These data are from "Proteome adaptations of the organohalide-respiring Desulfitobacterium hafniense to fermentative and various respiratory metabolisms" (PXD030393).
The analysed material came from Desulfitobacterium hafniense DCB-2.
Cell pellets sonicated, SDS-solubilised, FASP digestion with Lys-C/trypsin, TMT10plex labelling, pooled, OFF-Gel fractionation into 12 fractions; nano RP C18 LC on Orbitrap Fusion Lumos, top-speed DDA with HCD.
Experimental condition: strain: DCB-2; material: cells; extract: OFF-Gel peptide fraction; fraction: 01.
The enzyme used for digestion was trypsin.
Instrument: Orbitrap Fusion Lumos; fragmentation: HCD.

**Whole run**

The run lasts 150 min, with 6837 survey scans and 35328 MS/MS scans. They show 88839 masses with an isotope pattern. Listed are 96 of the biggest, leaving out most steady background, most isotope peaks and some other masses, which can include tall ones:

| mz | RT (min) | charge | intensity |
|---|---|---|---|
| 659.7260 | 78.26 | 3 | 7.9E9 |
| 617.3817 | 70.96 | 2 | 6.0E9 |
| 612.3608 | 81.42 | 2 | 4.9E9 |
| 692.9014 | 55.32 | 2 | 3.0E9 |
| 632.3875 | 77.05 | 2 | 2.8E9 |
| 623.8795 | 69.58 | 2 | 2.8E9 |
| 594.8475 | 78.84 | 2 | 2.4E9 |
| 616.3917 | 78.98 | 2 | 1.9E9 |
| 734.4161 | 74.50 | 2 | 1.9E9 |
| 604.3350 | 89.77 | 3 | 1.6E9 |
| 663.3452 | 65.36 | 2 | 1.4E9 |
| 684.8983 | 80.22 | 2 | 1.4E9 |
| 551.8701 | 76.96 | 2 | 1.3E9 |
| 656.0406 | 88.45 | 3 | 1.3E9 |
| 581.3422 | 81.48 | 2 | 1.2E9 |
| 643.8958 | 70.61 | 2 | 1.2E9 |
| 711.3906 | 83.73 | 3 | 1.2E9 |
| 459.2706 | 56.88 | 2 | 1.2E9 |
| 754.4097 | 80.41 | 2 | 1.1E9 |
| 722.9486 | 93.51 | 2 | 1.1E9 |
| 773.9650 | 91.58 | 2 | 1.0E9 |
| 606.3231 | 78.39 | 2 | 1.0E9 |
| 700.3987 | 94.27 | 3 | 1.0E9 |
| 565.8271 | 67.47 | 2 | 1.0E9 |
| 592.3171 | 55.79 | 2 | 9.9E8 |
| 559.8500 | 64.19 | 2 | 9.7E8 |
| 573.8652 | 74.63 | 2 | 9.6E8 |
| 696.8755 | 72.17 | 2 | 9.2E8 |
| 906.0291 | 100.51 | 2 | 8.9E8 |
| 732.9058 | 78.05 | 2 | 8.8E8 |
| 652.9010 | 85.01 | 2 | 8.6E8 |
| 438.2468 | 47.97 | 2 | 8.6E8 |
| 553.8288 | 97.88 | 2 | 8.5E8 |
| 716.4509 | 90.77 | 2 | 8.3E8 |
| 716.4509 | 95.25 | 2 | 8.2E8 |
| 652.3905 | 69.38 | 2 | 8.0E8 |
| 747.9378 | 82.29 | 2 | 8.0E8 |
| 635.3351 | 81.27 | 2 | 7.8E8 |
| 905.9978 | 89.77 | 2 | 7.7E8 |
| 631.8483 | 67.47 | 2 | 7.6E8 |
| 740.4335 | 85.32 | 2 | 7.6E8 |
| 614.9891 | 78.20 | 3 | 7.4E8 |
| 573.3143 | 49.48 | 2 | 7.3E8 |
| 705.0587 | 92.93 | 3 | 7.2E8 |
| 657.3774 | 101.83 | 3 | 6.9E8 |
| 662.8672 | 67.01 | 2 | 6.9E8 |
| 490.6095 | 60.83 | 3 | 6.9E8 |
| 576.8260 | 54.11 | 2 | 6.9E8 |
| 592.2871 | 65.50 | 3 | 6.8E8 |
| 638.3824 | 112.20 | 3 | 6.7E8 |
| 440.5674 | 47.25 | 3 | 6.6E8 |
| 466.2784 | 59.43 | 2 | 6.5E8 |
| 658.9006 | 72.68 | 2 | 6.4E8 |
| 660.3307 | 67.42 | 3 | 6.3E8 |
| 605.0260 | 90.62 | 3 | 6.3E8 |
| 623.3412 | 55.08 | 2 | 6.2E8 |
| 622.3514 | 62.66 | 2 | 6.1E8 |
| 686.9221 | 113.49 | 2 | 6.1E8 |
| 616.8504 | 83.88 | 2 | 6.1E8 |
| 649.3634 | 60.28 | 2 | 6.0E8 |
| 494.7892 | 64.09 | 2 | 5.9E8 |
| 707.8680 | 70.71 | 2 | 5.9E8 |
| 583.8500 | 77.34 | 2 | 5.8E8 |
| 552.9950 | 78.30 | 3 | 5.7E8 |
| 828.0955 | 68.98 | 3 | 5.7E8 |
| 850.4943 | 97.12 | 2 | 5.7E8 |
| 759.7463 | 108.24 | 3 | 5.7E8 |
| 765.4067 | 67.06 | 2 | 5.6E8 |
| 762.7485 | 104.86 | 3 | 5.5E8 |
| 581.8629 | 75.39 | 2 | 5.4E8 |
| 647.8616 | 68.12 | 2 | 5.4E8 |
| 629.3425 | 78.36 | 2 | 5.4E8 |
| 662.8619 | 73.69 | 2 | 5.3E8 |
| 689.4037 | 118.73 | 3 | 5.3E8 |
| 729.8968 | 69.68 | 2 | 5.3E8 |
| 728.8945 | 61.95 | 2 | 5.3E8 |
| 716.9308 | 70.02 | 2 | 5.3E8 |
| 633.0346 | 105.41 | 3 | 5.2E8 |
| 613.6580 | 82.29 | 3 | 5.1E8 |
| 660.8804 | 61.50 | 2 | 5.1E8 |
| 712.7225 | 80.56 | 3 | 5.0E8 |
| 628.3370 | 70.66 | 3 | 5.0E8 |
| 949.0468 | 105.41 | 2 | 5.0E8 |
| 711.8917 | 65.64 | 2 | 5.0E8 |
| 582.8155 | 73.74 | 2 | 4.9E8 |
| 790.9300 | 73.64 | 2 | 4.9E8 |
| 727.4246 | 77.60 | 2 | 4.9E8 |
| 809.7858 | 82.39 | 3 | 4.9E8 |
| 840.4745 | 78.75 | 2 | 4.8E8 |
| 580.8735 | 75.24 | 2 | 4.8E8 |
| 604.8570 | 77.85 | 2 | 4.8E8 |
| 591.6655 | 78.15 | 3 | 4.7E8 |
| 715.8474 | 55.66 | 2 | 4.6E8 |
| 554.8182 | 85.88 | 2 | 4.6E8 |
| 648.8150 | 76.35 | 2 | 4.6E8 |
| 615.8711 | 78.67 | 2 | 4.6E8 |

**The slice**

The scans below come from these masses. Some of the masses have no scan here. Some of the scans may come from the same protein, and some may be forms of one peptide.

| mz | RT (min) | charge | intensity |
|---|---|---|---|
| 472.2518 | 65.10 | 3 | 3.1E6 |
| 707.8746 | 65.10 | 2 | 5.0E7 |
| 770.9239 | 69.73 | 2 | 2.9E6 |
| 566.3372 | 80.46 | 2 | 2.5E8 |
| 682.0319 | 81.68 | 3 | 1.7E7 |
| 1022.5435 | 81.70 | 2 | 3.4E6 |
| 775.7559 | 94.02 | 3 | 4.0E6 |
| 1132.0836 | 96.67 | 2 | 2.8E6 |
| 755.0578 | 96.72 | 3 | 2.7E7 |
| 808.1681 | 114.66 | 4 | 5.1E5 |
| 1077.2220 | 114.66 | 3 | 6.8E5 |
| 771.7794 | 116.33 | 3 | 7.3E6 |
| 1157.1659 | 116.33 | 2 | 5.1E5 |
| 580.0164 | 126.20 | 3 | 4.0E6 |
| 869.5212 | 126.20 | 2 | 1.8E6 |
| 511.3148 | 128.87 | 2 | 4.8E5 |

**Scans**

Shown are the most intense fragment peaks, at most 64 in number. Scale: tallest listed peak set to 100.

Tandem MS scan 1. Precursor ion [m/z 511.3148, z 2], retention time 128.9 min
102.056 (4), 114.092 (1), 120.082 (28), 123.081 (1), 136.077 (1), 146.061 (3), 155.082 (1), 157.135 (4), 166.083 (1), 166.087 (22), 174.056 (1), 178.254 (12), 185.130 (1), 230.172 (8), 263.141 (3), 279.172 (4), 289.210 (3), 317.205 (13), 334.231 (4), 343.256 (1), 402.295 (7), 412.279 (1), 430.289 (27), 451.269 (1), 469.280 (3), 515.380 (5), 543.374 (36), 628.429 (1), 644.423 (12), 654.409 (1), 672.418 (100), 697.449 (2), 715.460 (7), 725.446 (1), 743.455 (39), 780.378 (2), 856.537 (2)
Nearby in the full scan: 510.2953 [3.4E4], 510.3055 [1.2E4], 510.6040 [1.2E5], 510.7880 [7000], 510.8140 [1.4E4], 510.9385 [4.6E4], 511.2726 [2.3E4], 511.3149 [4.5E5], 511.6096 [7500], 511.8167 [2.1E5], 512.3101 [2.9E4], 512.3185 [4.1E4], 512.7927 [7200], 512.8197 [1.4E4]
Leading candidate: [+229.1629]-SLLEALF, probability 99%
Assignments:
mz,ion
102.056,Imm-E
120.082,Imm-F
157.135,internal-AL-CO
166.087,y_1+
185.130,internal-AL
230.172,cleaved tag
279.172,y_2+
289.210,a_1+
317.205,b_1+
402.295,a_2+
412.279,b_2-H2O+
430.289,b_2+
515.380,a_3+
543.374,b_3+
644.423,a_4+
654.409,b_4-H2O+
672.418,b_4+
715.460,a_5+
725.446,b_5-H2O+
743.455,b_5+
856.537,b_6+

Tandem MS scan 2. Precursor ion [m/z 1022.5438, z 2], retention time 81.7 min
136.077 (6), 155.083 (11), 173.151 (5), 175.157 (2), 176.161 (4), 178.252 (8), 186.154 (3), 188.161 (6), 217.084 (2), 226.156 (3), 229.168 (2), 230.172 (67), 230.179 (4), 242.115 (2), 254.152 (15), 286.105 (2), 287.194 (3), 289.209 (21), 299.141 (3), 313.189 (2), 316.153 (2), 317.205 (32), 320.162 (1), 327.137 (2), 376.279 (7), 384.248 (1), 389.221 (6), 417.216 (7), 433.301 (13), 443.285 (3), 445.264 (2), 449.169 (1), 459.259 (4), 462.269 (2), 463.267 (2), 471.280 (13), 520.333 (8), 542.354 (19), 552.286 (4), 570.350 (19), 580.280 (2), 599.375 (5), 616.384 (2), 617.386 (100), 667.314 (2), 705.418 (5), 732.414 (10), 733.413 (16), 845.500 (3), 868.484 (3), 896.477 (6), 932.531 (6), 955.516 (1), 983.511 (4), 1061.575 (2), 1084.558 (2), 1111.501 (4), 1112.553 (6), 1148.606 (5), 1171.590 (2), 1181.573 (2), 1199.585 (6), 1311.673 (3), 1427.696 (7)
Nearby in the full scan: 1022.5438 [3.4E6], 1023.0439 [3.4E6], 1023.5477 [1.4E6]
Leading candidate: [+229.1629]-SPGVYYSESIDPSGK[+229.1629], probability 99%
Assignments:
mz,ion
136.077,Imm-Y
155.083,internal-PG
217.084,internal-SE
230.172,cleaved tag
242.115,internal-PSG
254.152,internal-PGV
289.209,a_1+
299.141,internal-YY-CO
316.153,internal-SID
317.205,b_1+
320.162,internal-GVY
327.137,internal-YY
376.279,y_1+
417.216,internal-PGVY
433.301,y_2+
443.285,a_3+
471.280,b_3+
520.333,y_3+
542.354,a_4+
570.350,b_4+
580.280,internal-PGVYY
599.375,y_4-H2O+
617.386,y_4+
667.314,internal-PGVYYS
705.418,a_5+
732.414,y_5+
733.413,b_5+
845.500,y_6+
868.484,a_6+
896.477,b_6+
932.531,y_7+
955.516,a_7+
983.511,b_7+
1061.575,y_8+
1084.558,a_8+
1112.553,b_8+
1148.606,y_9+
1171.590,a_9+
1181.573,b_9-H2O+
1199.585,b_9+
1311.673,y_10+
1427.696,b_11+

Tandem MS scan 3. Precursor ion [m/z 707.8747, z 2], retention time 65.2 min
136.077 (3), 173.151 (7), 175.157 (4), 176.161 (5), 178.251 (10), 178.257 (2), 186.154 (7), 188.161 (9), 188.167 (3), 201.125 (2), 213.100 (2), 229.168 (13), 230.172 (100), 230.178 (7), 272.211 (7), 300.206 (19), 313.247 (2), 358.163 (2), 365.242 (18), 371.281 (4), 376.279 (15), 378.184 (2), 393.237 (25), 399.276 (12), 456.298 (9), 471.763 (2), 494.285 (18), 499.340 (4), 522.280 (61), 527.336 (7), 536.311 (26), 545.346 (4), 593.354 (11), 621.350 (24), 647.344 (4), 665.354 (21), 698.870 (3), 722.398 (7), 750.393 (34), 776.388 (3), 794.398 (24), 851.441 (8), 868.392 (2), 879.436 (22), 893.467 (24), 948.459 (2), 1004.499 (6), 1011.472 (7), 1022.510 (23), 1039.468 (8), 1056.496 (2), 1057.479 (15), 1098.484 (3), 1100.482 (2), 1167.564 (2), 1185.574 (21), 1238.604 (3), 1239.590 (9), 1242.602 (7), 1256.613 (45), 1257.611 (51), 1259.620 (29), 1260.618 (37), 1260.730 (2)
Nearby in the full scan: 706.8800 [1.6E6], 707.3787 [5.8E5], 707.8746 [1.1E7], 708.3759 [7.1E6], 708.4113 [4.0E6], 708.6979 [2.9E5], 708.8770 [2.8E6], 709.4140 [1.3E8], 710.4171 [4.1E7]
Leading candidate: [+229.1629]-YEVEEC[+57.0215]K[+229.1629], probability 99%
Assignments:
mz,ion
136.077,Imm-Y
230.172,cleaved tag
358.163,internal-EVE
365.242,a_1+
376.279,y_1+
393.237,b_1+
494.285,a_2+
522.280,b_2+
536.311,y_2+
593.354,a_3+
621.350,b_3+
647.344,y_3-H2O+
665.354,y_3+
698.870,prec-H2O++
722.398,a_4+
750.393,b_4+
776.388,y_4-H2O+
794.398,y_4+
851.441,a_5+
879.436,b_5+
893.467,y_5+
1004.499,y_6-H2O+
1011.472,a_6+
1022.510,y_6+
1039.468,b_6+

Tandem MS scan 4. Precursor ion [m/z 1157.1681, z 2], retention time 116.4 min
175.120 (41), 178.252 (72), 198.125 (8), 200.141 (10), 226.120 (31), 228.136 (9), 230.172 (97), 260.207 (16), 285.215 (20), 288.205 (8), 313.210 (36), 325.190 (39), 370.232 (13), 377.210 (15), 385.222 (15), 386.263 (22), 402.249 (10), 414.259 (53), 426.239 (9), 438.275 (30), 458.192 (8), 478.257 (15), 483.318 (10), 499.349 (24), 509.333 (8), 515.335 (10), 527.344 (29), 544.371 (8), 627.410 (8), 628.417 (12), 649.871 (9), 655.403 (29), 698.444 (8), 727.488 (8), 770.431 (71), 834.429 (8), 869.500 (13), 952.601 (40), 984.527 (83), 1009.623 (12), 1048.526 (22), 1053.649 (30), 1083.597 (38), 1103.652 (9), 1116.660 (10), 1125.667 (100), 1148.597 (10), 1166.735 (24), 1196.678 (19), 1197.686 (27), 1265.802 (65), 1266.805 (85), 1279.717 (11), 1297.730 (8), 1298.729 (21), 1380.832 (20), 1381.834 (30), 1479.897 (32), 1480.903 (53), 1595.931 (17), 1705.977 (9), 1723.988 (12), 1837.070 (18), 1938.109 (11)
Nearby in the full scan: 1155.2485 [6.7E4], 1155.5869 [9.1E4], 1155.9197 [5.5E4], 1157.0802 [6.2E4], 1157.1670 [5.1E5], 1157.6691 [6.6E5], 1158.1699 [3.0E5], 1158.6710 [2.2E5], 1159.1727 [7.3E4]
Leading candidate: [+229.1629]-M[+15.9949]TIQDVDVITPQVLINIR, probability 99%
Assignments:
mz,ion
175.120,y_1+
230.172,cleaved tag
288.205,y_2+
325.190,internal-PQV
377.210,b_1+
385.222,y_3-NH3+
402.249,y_3+
414.259,b_2-CH4SO+
426.239,internal-TPQV
438.275,internal-PQVL
458.192,internal-QDVD
478.257,b_2+
515.335,y_4+
527.344,b_3-CH4SO+
628.417,y_5+
655.403,b_4-CH4SO+
727.488,y_6+
770.431,b_5-CH4SO+
834.429,b_5+
869.500,b_6-CH4SO+
952.601,y_8+
984.527,b_7-CH4SO+
1048.526,b_7+
1053.649,y_9+
1083.597,b_8-CH4SO+
1166.735,y_10+
1196.678,b_9-CH4SO+
1197.686,b_9-CH4SO+ isotope
1265.802,y_11+
1266.805,y_11+ isotope
1297.730,b_10-CH4SO+
1380.832,y_12+
1381.834,y_12+ isotope
1479.897,y_13+
1480.903,y_13+ isotope

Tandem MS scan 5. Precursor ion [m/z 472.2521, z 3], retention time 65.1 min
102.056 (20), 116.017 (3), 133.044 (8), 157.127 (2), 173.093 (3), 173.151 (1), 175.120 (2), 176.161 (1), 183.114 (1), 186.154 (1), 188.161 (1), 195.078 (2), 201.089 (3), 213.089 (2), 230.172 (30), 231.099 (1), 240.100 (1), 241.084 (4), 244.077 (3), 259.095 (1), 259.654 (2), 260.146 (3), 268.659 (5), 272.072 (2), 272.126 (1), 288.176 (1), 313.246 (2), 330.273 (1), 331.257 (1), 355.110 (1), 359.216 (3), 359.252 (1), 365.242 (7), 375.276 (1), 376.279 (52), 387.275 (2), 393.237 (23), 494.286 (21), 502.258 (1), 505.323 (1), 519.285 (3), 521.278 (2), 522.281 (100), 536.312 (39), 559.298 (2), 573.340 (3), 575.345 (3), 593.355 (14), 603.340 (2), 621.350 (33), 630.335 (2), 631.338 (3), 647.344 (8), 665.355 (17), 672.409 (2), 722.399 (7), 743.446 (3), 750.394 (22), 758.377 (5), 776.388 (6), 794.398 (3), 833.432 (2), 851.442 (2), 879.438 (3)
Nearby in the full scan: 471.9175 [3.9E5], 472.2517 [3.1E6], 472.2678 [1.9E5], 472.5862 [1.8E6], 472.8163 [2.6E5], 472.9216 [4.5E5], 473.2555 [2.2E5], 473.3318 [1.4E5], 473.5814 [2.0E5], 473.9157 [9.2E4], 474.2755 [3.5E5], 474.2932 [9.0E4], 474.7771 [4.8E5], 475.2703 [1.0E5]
The same neutral mass as scan 3, in a different charge state and at about the same time. Shared peaks include scan 3's b_2+, b_3+, b_4+, b_5+, y_1+, y_2+, y_3+ and y_4+.
Leading candidate: [+229.1629]-YEVEEC[+57.0215]K[+229.1629], probability 99%
Assignments:
mz,ion
102.056,Imm-E
133.044,Imm-C(cam)
230.172,cleaved tag
231.099,internal-EE-CO
241.084,internal-EE-H2O
259.095,internal-EE
260.146,y_2-NH3++
268.659,y_2++
359.252,y_1-NH3+
365.242,a_1+
376.279,y_1+
393.237,b_1+
494.286,a_2+
519.285,y_2-NH3+
522.281,b_2+
536.312,y_2+
593.355,a_3+
603.340,b_3-H2O+
621.350,b_3+
647.344,y_3-H2O+
665.355,y_3+
722.399,a_4+
750.394,b_4+
776.388,y_4-H2O+
794.398,y_4+
851.442,a_5+
879.438,b_5+

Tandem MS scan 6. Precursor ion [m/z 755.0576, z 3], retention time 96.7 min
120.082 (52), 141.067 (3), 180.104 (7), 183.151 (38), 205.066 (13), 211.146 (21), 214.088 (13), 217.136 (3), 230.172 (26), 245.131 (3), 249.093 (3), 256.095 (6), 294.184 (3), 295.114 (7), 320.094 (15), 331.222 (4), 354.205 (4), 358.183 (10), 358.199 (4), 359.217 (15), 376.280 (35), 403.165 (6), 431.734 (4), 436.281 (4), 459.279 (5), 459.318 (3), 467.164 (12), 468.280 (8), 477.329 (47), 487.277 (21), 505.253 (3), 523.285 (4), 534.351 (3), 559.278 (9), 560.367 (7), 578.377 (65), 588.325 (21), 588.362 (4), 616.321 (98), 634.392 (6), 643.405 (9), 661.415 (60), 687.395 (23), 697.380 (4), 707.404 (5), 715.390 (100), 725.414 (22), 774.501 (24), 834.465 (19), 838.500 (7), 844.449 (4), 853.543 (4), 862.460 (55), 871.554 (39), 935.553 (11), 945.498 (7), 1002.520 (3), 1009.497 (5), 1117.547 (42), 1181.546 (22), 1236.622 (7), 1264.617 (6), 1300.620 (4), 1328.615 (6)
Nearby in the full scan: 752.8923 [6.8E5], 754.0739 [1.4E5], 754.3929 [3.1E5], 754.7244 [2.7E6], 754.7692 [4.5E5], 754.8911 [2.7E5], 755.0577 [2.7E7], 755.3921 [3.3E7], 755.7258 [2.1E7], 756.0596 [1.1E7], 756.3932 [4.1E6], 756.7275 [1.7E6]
Leading candidate: [+229.1629]-EQEVFM[+15.9949]GDFPLM[+15.9949]TTK[+229.1629], probability 99%
Assignments:
mz,ion
120.082,Imm-F
183.151,internal-PL-CO
205.066,internal-M[+15.9949]G
211.146,internal-PL
217.136,internal-FP-CO
230.172,cleaved tag
245.131,internal-FP
249.093,internal-M[+15.9949]T
295.114,internal-FM[+15.9949]
320.094,internal-M[+15.9949]GD
331.222,a_1+
354.205,y_4-H2O++
358.183,internal-PLM[+15.9949]
359.217,b_1+
376.280,y_1+
436.281,y_6-CH4SO++
459.279,a_2+
459.318,y_2-H2O+
467.164,internal-FM[+15.9949]GD
468.280,y_6++
477.329,y_2+
487.277,b_2+
505.253,internal-FPLM[+15.9949]
560.367,y_3-H2O+
578.377,y_3+
588.325,a_3+
616.321,b_3+
661.415,y_4-CH4SO+
687.395,a_4+
697.380,b_4-H2O+
707.404,y_4-H2O+
715.390,b_4+
725.414,y_4+
774.501,y_5-CH4SO+
834.465,a_5+
838.500,y_5+
844.449,b_5-H2O+
862.460,b_5+
871.554,y_6-CH4SO+
935.553,y_6+
945.498,b_6-CH4SO+
1002.520,b_7-CH4SO+
1009.497,b_6+
1117.547,b_8-CH4SO+
1181.546,b_8+
1264.617,b_9-CH4SO+
1300.620,a_9+
1328.615,b_9+

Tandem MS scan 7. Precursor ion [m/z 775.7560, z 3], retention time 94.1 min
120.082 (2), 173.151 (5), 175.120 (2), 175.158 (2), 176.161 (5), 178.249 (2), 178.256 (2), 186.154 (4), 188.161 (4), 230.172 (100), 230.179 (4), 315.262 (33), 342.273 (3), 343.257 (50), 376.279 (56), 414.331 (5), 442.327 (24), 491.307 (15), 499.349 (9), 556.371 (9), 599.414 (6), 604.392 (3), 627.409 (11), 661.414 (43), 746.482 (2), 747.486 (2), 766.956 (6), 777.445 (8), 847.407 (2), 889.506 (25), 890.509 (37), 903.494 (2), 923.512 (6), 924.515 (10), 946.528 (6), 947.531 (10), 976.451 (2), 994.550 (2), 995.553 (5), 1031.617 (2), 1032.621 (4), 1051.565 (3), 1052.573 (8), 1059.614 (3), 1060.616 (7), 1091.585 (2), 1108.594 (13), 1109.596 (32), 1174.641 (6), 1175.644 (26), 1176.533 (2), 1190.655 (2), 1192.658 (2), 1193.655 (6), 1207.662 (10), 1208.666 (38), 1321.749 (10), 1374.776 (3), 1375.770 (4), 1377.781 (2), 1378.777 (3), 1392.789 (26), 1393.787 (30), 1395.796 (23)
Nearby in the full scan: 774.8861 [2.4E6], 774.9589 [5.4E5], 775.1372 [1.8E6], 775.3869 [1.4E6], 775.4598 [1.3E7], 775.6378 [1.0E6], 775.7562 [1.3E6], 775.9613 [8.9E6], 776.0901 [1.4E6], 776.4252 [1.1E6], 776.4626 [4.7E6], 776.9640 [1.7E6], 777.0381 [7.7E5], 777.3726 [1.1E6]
Leading candidate: [+229.1629]-DNTESAEEALVEIYK[+229.1629]R, probability 90%
Assignments:
mz,ion
175.120,y_1+
230.172,cleaved tag
847.407,b_6+
976.451,b_7+
1176.533,b_9+

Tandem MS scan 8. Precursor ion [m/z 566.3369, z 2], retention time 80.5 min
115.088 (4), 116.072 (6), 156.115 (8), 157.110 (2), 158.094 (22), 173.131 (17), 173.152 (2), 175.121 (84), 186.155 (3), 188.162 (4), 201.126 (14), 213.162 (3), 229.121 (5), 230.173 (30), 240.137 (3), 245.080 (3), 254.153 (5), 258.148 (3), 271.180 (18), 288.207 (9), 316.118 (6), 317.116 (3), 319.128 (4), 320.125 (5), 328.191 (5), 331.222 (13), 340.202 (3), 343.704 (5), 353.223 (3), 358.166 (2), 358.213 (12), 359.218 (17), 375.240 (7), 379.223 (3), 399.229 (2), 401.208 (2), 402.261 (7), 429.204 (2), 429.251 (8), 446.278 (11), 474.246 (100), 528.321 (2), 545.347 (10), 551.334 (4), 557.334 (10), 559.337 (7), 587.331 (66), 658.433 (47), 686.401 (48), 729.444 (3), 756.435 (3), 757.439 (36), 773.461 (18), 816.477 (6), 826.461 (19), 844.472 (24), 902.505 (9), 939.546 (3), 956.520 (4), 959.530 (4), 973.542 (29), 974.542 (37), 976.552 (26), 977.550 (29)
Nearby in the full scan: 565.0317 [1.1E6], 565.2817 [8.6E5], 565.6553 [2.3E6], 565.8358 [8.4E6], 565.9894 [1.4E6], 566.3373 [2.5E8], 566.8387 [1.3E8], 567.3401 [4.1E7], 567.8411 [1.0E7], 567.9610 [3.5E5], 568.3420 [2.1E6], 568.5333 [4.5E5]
Leading candidate: [+229.1629]-EDIVASLR, probability 99%
Assignments:
mz,ion
157.110,y_1-H2O+
158.094,y_1-NH3+
173.131,internal-SL-CO
175.121,y_1+
201.126,internal-SL
213.162,internal-IV
229.121,internal-DI
230.173,cleaved tag
240.137,internal-VAS-H2O
258.148,internal-VAS
271.180,y_2-NH3+
288.207,y_2+
328.191,internal-DIV
331.222,a_1+
358.213,y_3-NH3+
359.218,b_1+
375.240,y_3+
399.229,internal-DIVA
429.251,y_4-NH3+
446.278,y_4+
474.246,b_2+
528.321,y_5-NH3+
545.347,y_5+
557.334,prec-H2O++
559.337,a_3+
587.331,b_3+
658.433,y_6+
686.401,b_4+
729.444,a_5+
756.435,y_7-NH3+
757.439,b_5+
773.461,y_7+
816.477,a_6+
826.461,b_6-H2O+
844.472,b_6+
939.546,b_7-H2O+

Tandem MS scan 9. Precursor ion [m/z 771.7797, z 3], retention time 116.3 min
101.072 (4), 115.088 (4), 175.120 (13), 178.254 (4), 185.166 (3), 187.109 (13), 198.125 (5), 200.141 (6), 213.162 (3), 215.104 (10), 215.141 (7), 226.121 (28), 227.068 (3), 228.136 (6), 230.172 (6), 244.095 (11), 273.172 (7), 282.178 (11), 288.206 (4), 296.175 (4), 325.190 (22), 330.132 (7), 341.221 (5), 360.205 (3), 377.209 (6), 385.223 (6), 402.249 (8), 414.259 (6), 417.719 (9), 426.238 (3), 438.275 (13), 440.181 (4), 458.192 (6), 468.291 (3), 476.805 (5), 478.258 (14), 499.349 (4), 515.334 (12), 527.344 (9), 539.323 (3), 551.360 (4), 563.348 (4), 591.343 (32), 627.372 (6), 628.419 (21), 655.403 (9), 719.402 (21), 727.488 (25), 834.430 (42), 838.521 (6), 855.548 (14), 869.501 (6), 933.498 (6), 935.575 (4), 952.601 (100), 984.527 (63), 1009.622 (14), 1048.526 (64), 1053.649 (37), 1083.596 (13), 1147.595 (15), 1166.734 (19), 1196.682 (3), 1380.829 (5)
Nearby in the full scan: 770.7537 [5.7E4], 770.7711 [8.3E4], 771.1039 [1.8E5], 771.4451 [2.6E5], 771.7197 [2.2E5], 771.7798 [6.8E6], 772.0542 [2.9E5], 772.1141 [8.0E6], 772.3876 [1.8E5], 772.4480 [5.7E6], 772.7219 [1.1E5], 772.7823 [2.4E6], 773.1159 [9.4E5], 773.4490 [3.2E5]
The same neutral mass as scan 4, at another charge and at about the same time. Recurring here: that scan's y_3+, y_4+, y_5+, y_6+, y_8+, y_9+, y_10+ and y_12+.
Leading candidate: [+229.1629]-M[+15.9949]TIQDVDVITPQVLINIR, probability 99%
Assignments:
mz,ion
101.072,Imm-Q
175.120,y_1+
185.166,internal-VI-CO
187.109,internal-DV-CO
198.125,internal-PQ-CO
200.141,internal-QV-CO
213.162,internal-VI
215.104,internal-DV
215.141,internal-TI
226.121,internal-PQ
228.136,internal-QV
230.172,cleaved tag
244.095,internal-QD
288.206,y_2+
325.190,internal-PQV
330.132,internal-DVD
341.221,internal-QVL
377.209,b_1+
385.223,y_3-NH3+
402.249,y_3+
414.259,b_2-CH4SO+
426.238,internal-TPQV
438.275,internal-PQVL
458.192,internal-QDVD
468.291,y_8-NH3++
476.805,y_8++
478.258,b_2+
515.334,y_4+
527.344,b_3-CH4SO+
551.360,internal-PQVLI
563.348,a_3+
591.343,b_3+
628.419,y_5+
655.403,b_4-CH4SO+
719.402,b_4+
727.488,y_6+
834.430,b_5+
838.521,y_7-NH3+
855.548,y_7+
869.501,b_6-CH4SO+
933.498,b_6+
935.575,y_8-NH3+
952.601,y_8+
984.527,b_7-CH4SO+
1048.526,b_7+
1053.649,y_9+
1083.596,b_8-CH4SO+
1147.595,b_8+
1166.734,y_10+
1196.682,b_9-CH4SO+
1380.829,y_12+

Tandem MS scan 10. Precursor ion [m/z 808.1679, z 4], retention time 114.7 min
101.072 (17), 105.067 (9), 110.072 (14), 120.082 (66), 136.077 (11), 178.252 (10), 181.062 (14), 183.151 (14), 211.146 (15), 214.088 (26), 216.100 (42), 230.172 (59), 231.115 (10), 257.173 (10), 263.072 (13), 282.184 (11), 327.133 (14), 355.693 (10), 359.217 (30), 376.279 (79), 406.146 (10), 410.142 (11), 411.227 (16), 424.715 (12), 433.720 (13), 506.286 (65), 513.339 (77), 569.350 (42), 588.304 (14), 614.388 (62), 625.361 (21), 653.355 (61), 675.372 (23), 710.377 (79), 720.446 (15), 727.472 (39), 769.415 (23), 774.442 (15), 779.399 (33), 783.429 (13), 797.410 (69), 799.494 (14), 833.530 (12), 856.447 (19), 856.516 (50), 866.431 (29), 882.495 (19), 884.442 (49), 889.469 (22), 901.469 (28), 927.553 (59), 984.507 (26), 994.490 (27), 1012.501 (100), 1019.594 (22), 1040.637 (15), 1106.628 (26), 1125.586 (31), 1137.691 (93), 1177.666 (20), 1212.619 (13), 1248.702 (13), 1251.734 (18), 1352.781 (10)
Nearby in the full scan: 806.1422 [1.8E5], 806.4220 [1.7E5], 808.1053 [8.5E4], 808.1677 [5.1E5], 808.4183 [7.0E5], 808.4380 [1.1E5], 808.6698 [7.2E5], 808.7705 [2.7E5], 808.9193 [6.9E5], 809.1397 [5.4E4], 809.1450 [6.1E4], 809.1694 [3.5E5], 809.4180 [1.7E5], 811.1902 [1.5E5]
Leading candidate: [+229.1629]-EFFGSSQLSQFM[+15.9949]DQTNPLAELTHK[+229.1629], probability 99%
Assignments:
mz,ion
101.072,Imm-Q
110.072,Imm-H
120.082,Imm-F
183.151,internal-PL-CO
211.146,internal-PL
216.100,internal-SQ
230.172,cleaved tag
257.173,y_2++
263.072,internal-M[+15.9949]D
282.184,internal-PLA
359.217,b_1+
376.279,y_1+
410.142,internal-FM[+15.9949]D
411.227,internal-PLAE
506.286,b_2+
513.339,y_2+
569.350,y_8++
614.388,y_3+
625.361,a_3+
653.355,b_3+
710.377,b_4+
727.472,y_4+
769.415,a_5+
779.399,b_5-H2O+
797.410,b_5+
856.447,a_6+
856.516,y_5+
866.431,b_6-H2O+
884.442,b_6+
927.553,y_6+
984.507,a_7+
994.490,b_7-H2O+
1012.501,b_7+
1040.637,y_7+
1125.586,b_8+
1137.691,y_8+
1212.619,b_9+
1251.734,y_9+
1352.781,y_10+

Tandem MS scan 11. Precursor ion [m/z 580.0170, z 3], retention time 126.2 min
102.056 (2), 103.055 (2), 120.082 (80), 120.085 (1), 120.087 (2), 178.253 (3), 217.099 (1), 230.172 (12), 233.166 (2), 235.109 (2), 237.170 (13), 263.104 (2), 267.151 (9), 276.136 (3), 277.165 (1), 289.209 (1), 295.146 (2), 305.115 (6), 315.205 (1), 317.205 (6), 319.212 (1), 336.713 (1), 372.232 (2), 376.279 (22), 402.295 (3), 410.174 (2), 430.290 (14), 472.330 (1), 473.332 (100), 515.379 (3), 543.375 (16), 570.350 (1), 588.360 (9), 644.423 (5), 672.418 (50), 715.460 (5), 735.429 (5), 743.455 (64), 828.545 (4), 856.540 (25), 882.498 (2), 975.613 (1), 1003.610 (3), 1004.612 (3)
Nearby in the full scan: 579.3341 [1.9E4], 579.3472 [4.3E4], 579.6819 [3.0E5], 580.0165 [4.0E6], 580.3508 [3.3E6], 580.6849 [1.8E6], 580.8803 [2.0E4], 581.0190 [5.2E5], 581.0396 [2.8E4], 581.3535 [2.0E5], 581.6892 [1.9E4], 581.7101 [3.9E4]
Against scan 1, this peptide measures about 716.41 Da heavier. The peaks in common include that scan's b_1+, b_2+, b_3+, b_4+, b_5+ and b_6+. Moved by the same mass: that scan's y_1+ to 882.498 (y_5+ here).
Leading candidate: [+229.1629]-SLLEALFFDPK[+229.1629], probability 99%
Assignments:
mz,ion
102.056,Imm-E
120.082,Imm-F
230.172,cleaved tag
235.109,internal-FD-CO
237.170,y_2++
263.104,internal-FD
267.151,internal-FF-CO
289.209,a_1+
295.146,internal-FF
317.205,b_1+
376.279,y_1+
402.295,a_2+
410.174,internal-FFD
430.290,b_2+
473.332,y_2+
515.379,a_3+
543.375,b_3+
570.350,y_3-H2O+
588.360,y_3+
644.423,a_4+
672.418,b_4+
715.460,a_5+
735.429,y_4+
743.455,b_5+
828.545,a_6+
856.540,b_6+
882.498,y_5+
975.613,a_7+
1003.610,b_7+
1004.612,b_7+ isotope

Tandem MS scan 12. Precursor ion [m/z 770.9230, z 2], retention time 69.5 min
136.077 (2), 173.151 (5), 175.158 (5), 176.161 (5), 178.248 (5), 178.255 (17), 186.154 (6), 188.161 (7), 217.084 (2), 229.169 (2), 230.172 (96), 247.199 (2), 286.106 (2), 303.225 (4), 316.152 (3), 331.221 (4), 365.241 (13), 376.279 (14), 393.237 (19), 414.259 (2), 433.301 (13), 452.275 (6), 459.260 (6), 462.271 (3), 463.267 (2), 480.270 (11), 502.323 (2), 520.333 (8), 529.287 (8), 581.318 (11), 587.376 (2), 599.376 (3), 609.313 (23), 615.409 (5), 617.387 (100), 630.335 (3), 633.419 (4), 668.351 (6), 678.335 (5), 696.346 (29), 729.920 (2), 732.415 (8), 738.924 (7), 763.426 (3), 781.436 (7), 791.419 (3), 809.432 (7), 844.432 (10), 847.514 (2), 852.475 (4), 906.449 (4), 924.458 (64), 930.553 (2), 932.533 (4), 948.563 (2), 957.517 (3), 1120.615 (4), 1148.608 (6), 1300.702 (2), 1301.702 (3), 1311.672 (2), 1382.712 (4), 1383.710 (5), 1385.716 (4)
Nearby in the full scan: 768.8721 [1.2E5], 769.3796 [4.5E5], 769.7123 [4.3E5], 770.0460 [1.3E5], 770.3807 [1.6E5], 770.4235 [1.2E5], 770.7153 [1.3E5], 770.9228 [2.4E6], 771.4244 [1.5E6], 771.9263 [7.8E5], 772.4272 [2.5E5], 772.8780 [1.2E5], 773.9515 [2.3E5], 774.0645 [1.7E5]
Against scan 2, the neutral mass is about 503.24 Da lighter. Shared peaks include scan 2's y_1+, y_2+, y_3+, y_4+, y_5+, y_7+ and y_9+. Moved by the same mass: scan 2's b_6+ to 393.237 (b_1+ here), b_7+ to 480.270 (b_2+ here), b_8+ to 609.313 (b_3+ here), b_9+ to 696.346 (b_4+ here), b_11+ to 924.458 (b_6+ here).
Leading candidate: [+229.1629]-YSESIDPSGK[+229.1629], probability 99%
Assignments:
mz,ion
136.077,Imm-Y
217.084,internal-SE
230.172,cleaved tag
316.152,internal-SID
365.241,a_1+
376.279,y_1+
393.237,b_1+
433.301,y_2+
452.275,a_2+
480.270,b_2+
502.323,y_3-H2O+
520.333,y_3+
581.318,a_3+
599.376,y_4-H2O+
609.313,b_3+
617.387,y_4+
668.351,a_4+
678.335,b_4-H2O+
696.346,b_4+
732.415,y_5+
781.436,a_5+
791.419,b_5-H2O+
809.432,b_5+
906.449,b_6-H2O+
924.458,b_6+
932.533,y_7+
1148.608,y_9+

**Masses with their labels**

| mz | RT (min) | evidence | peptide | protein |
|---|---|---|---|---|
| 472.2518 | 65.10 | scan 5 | [+229.1629]-YEVEEC[+57.0215]K[+229.1629] | rpoB |
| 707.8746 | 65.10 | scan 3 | [+229.1629]-YEVEEC[+57.0215]K[+229.1629] | rpoB |
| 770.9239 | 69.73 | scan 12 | [+229.1629]-YSESIDPSGK[+229.1629] | rpoB |
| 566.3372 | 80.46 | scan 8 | [+229.1629]-EDIVASLR | rpoB |
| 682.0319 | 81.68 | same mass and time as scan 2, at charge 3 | [+229.1629]-SPGVYYSESIDPSGK[+229.1629] | rpoB |
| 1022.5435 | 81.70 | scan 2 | [+229.1629]-SPGVYYSESIDPSGK[+229.1629] | rpoB |
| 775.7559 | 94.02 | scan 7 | [+229.1629]-DNTESAEEALVEIYK[+229.1629]R | rpoB |
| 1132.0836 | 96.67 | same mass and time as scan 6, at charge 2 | [+229.1629]-EQEVFM[+15.9949]GDFPLM[+15.9949]TTK[+229.1629] | rpoB |
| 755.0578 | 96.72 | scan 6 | [+229.1629]-EQEVFM[+15.9949]GDFPLM[+15.9949]TTK[+229.1629] | rpoB |
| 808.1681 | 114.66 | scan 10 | [+229.1629]-EFFGSSQLSQFM[+15.9949]DQTNPLAELTHK[+229.1629] | rpoB |
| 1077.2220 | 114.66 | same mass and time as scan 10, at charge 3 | [+229.1629]-EFFGSSQLSQFM[+15.9949]DQTNPLAELTHK[+229.1629] | rpoB |
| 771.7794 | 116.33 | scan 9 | [+229.1629]-M[+15.9949]TIQDVDVITPQVLINIR | rpoB |
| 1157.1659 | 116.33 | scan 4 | [+229.1629]-M[+15.9949]TIQDVDVITPQVLINIR | rpoB |
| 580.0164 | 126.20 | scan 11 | [+229.1629]-SLLEALFFDPK[+229.1629] | rpoB |
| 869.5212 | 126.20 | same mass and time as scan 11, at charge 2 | [+229.1629]-SLLEALFFDPK[+229.1629] | rpoB |
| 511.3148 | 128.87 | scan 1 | [+229.1629]-SLLEALF | rpoB |

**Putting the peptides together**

- Scans 1, 2, 3, 4, 5, 6, 7, 8, 9, 10, 11 and 12: 10 peptides of DNA-directed RNA polymerase subunit beta (rpoB, B8G1V8). These scans cover residues 74-80, 106-120, 139-153, 222-237, 251-261, 291-298, 347-364 and 372-395 of its 1115 residues.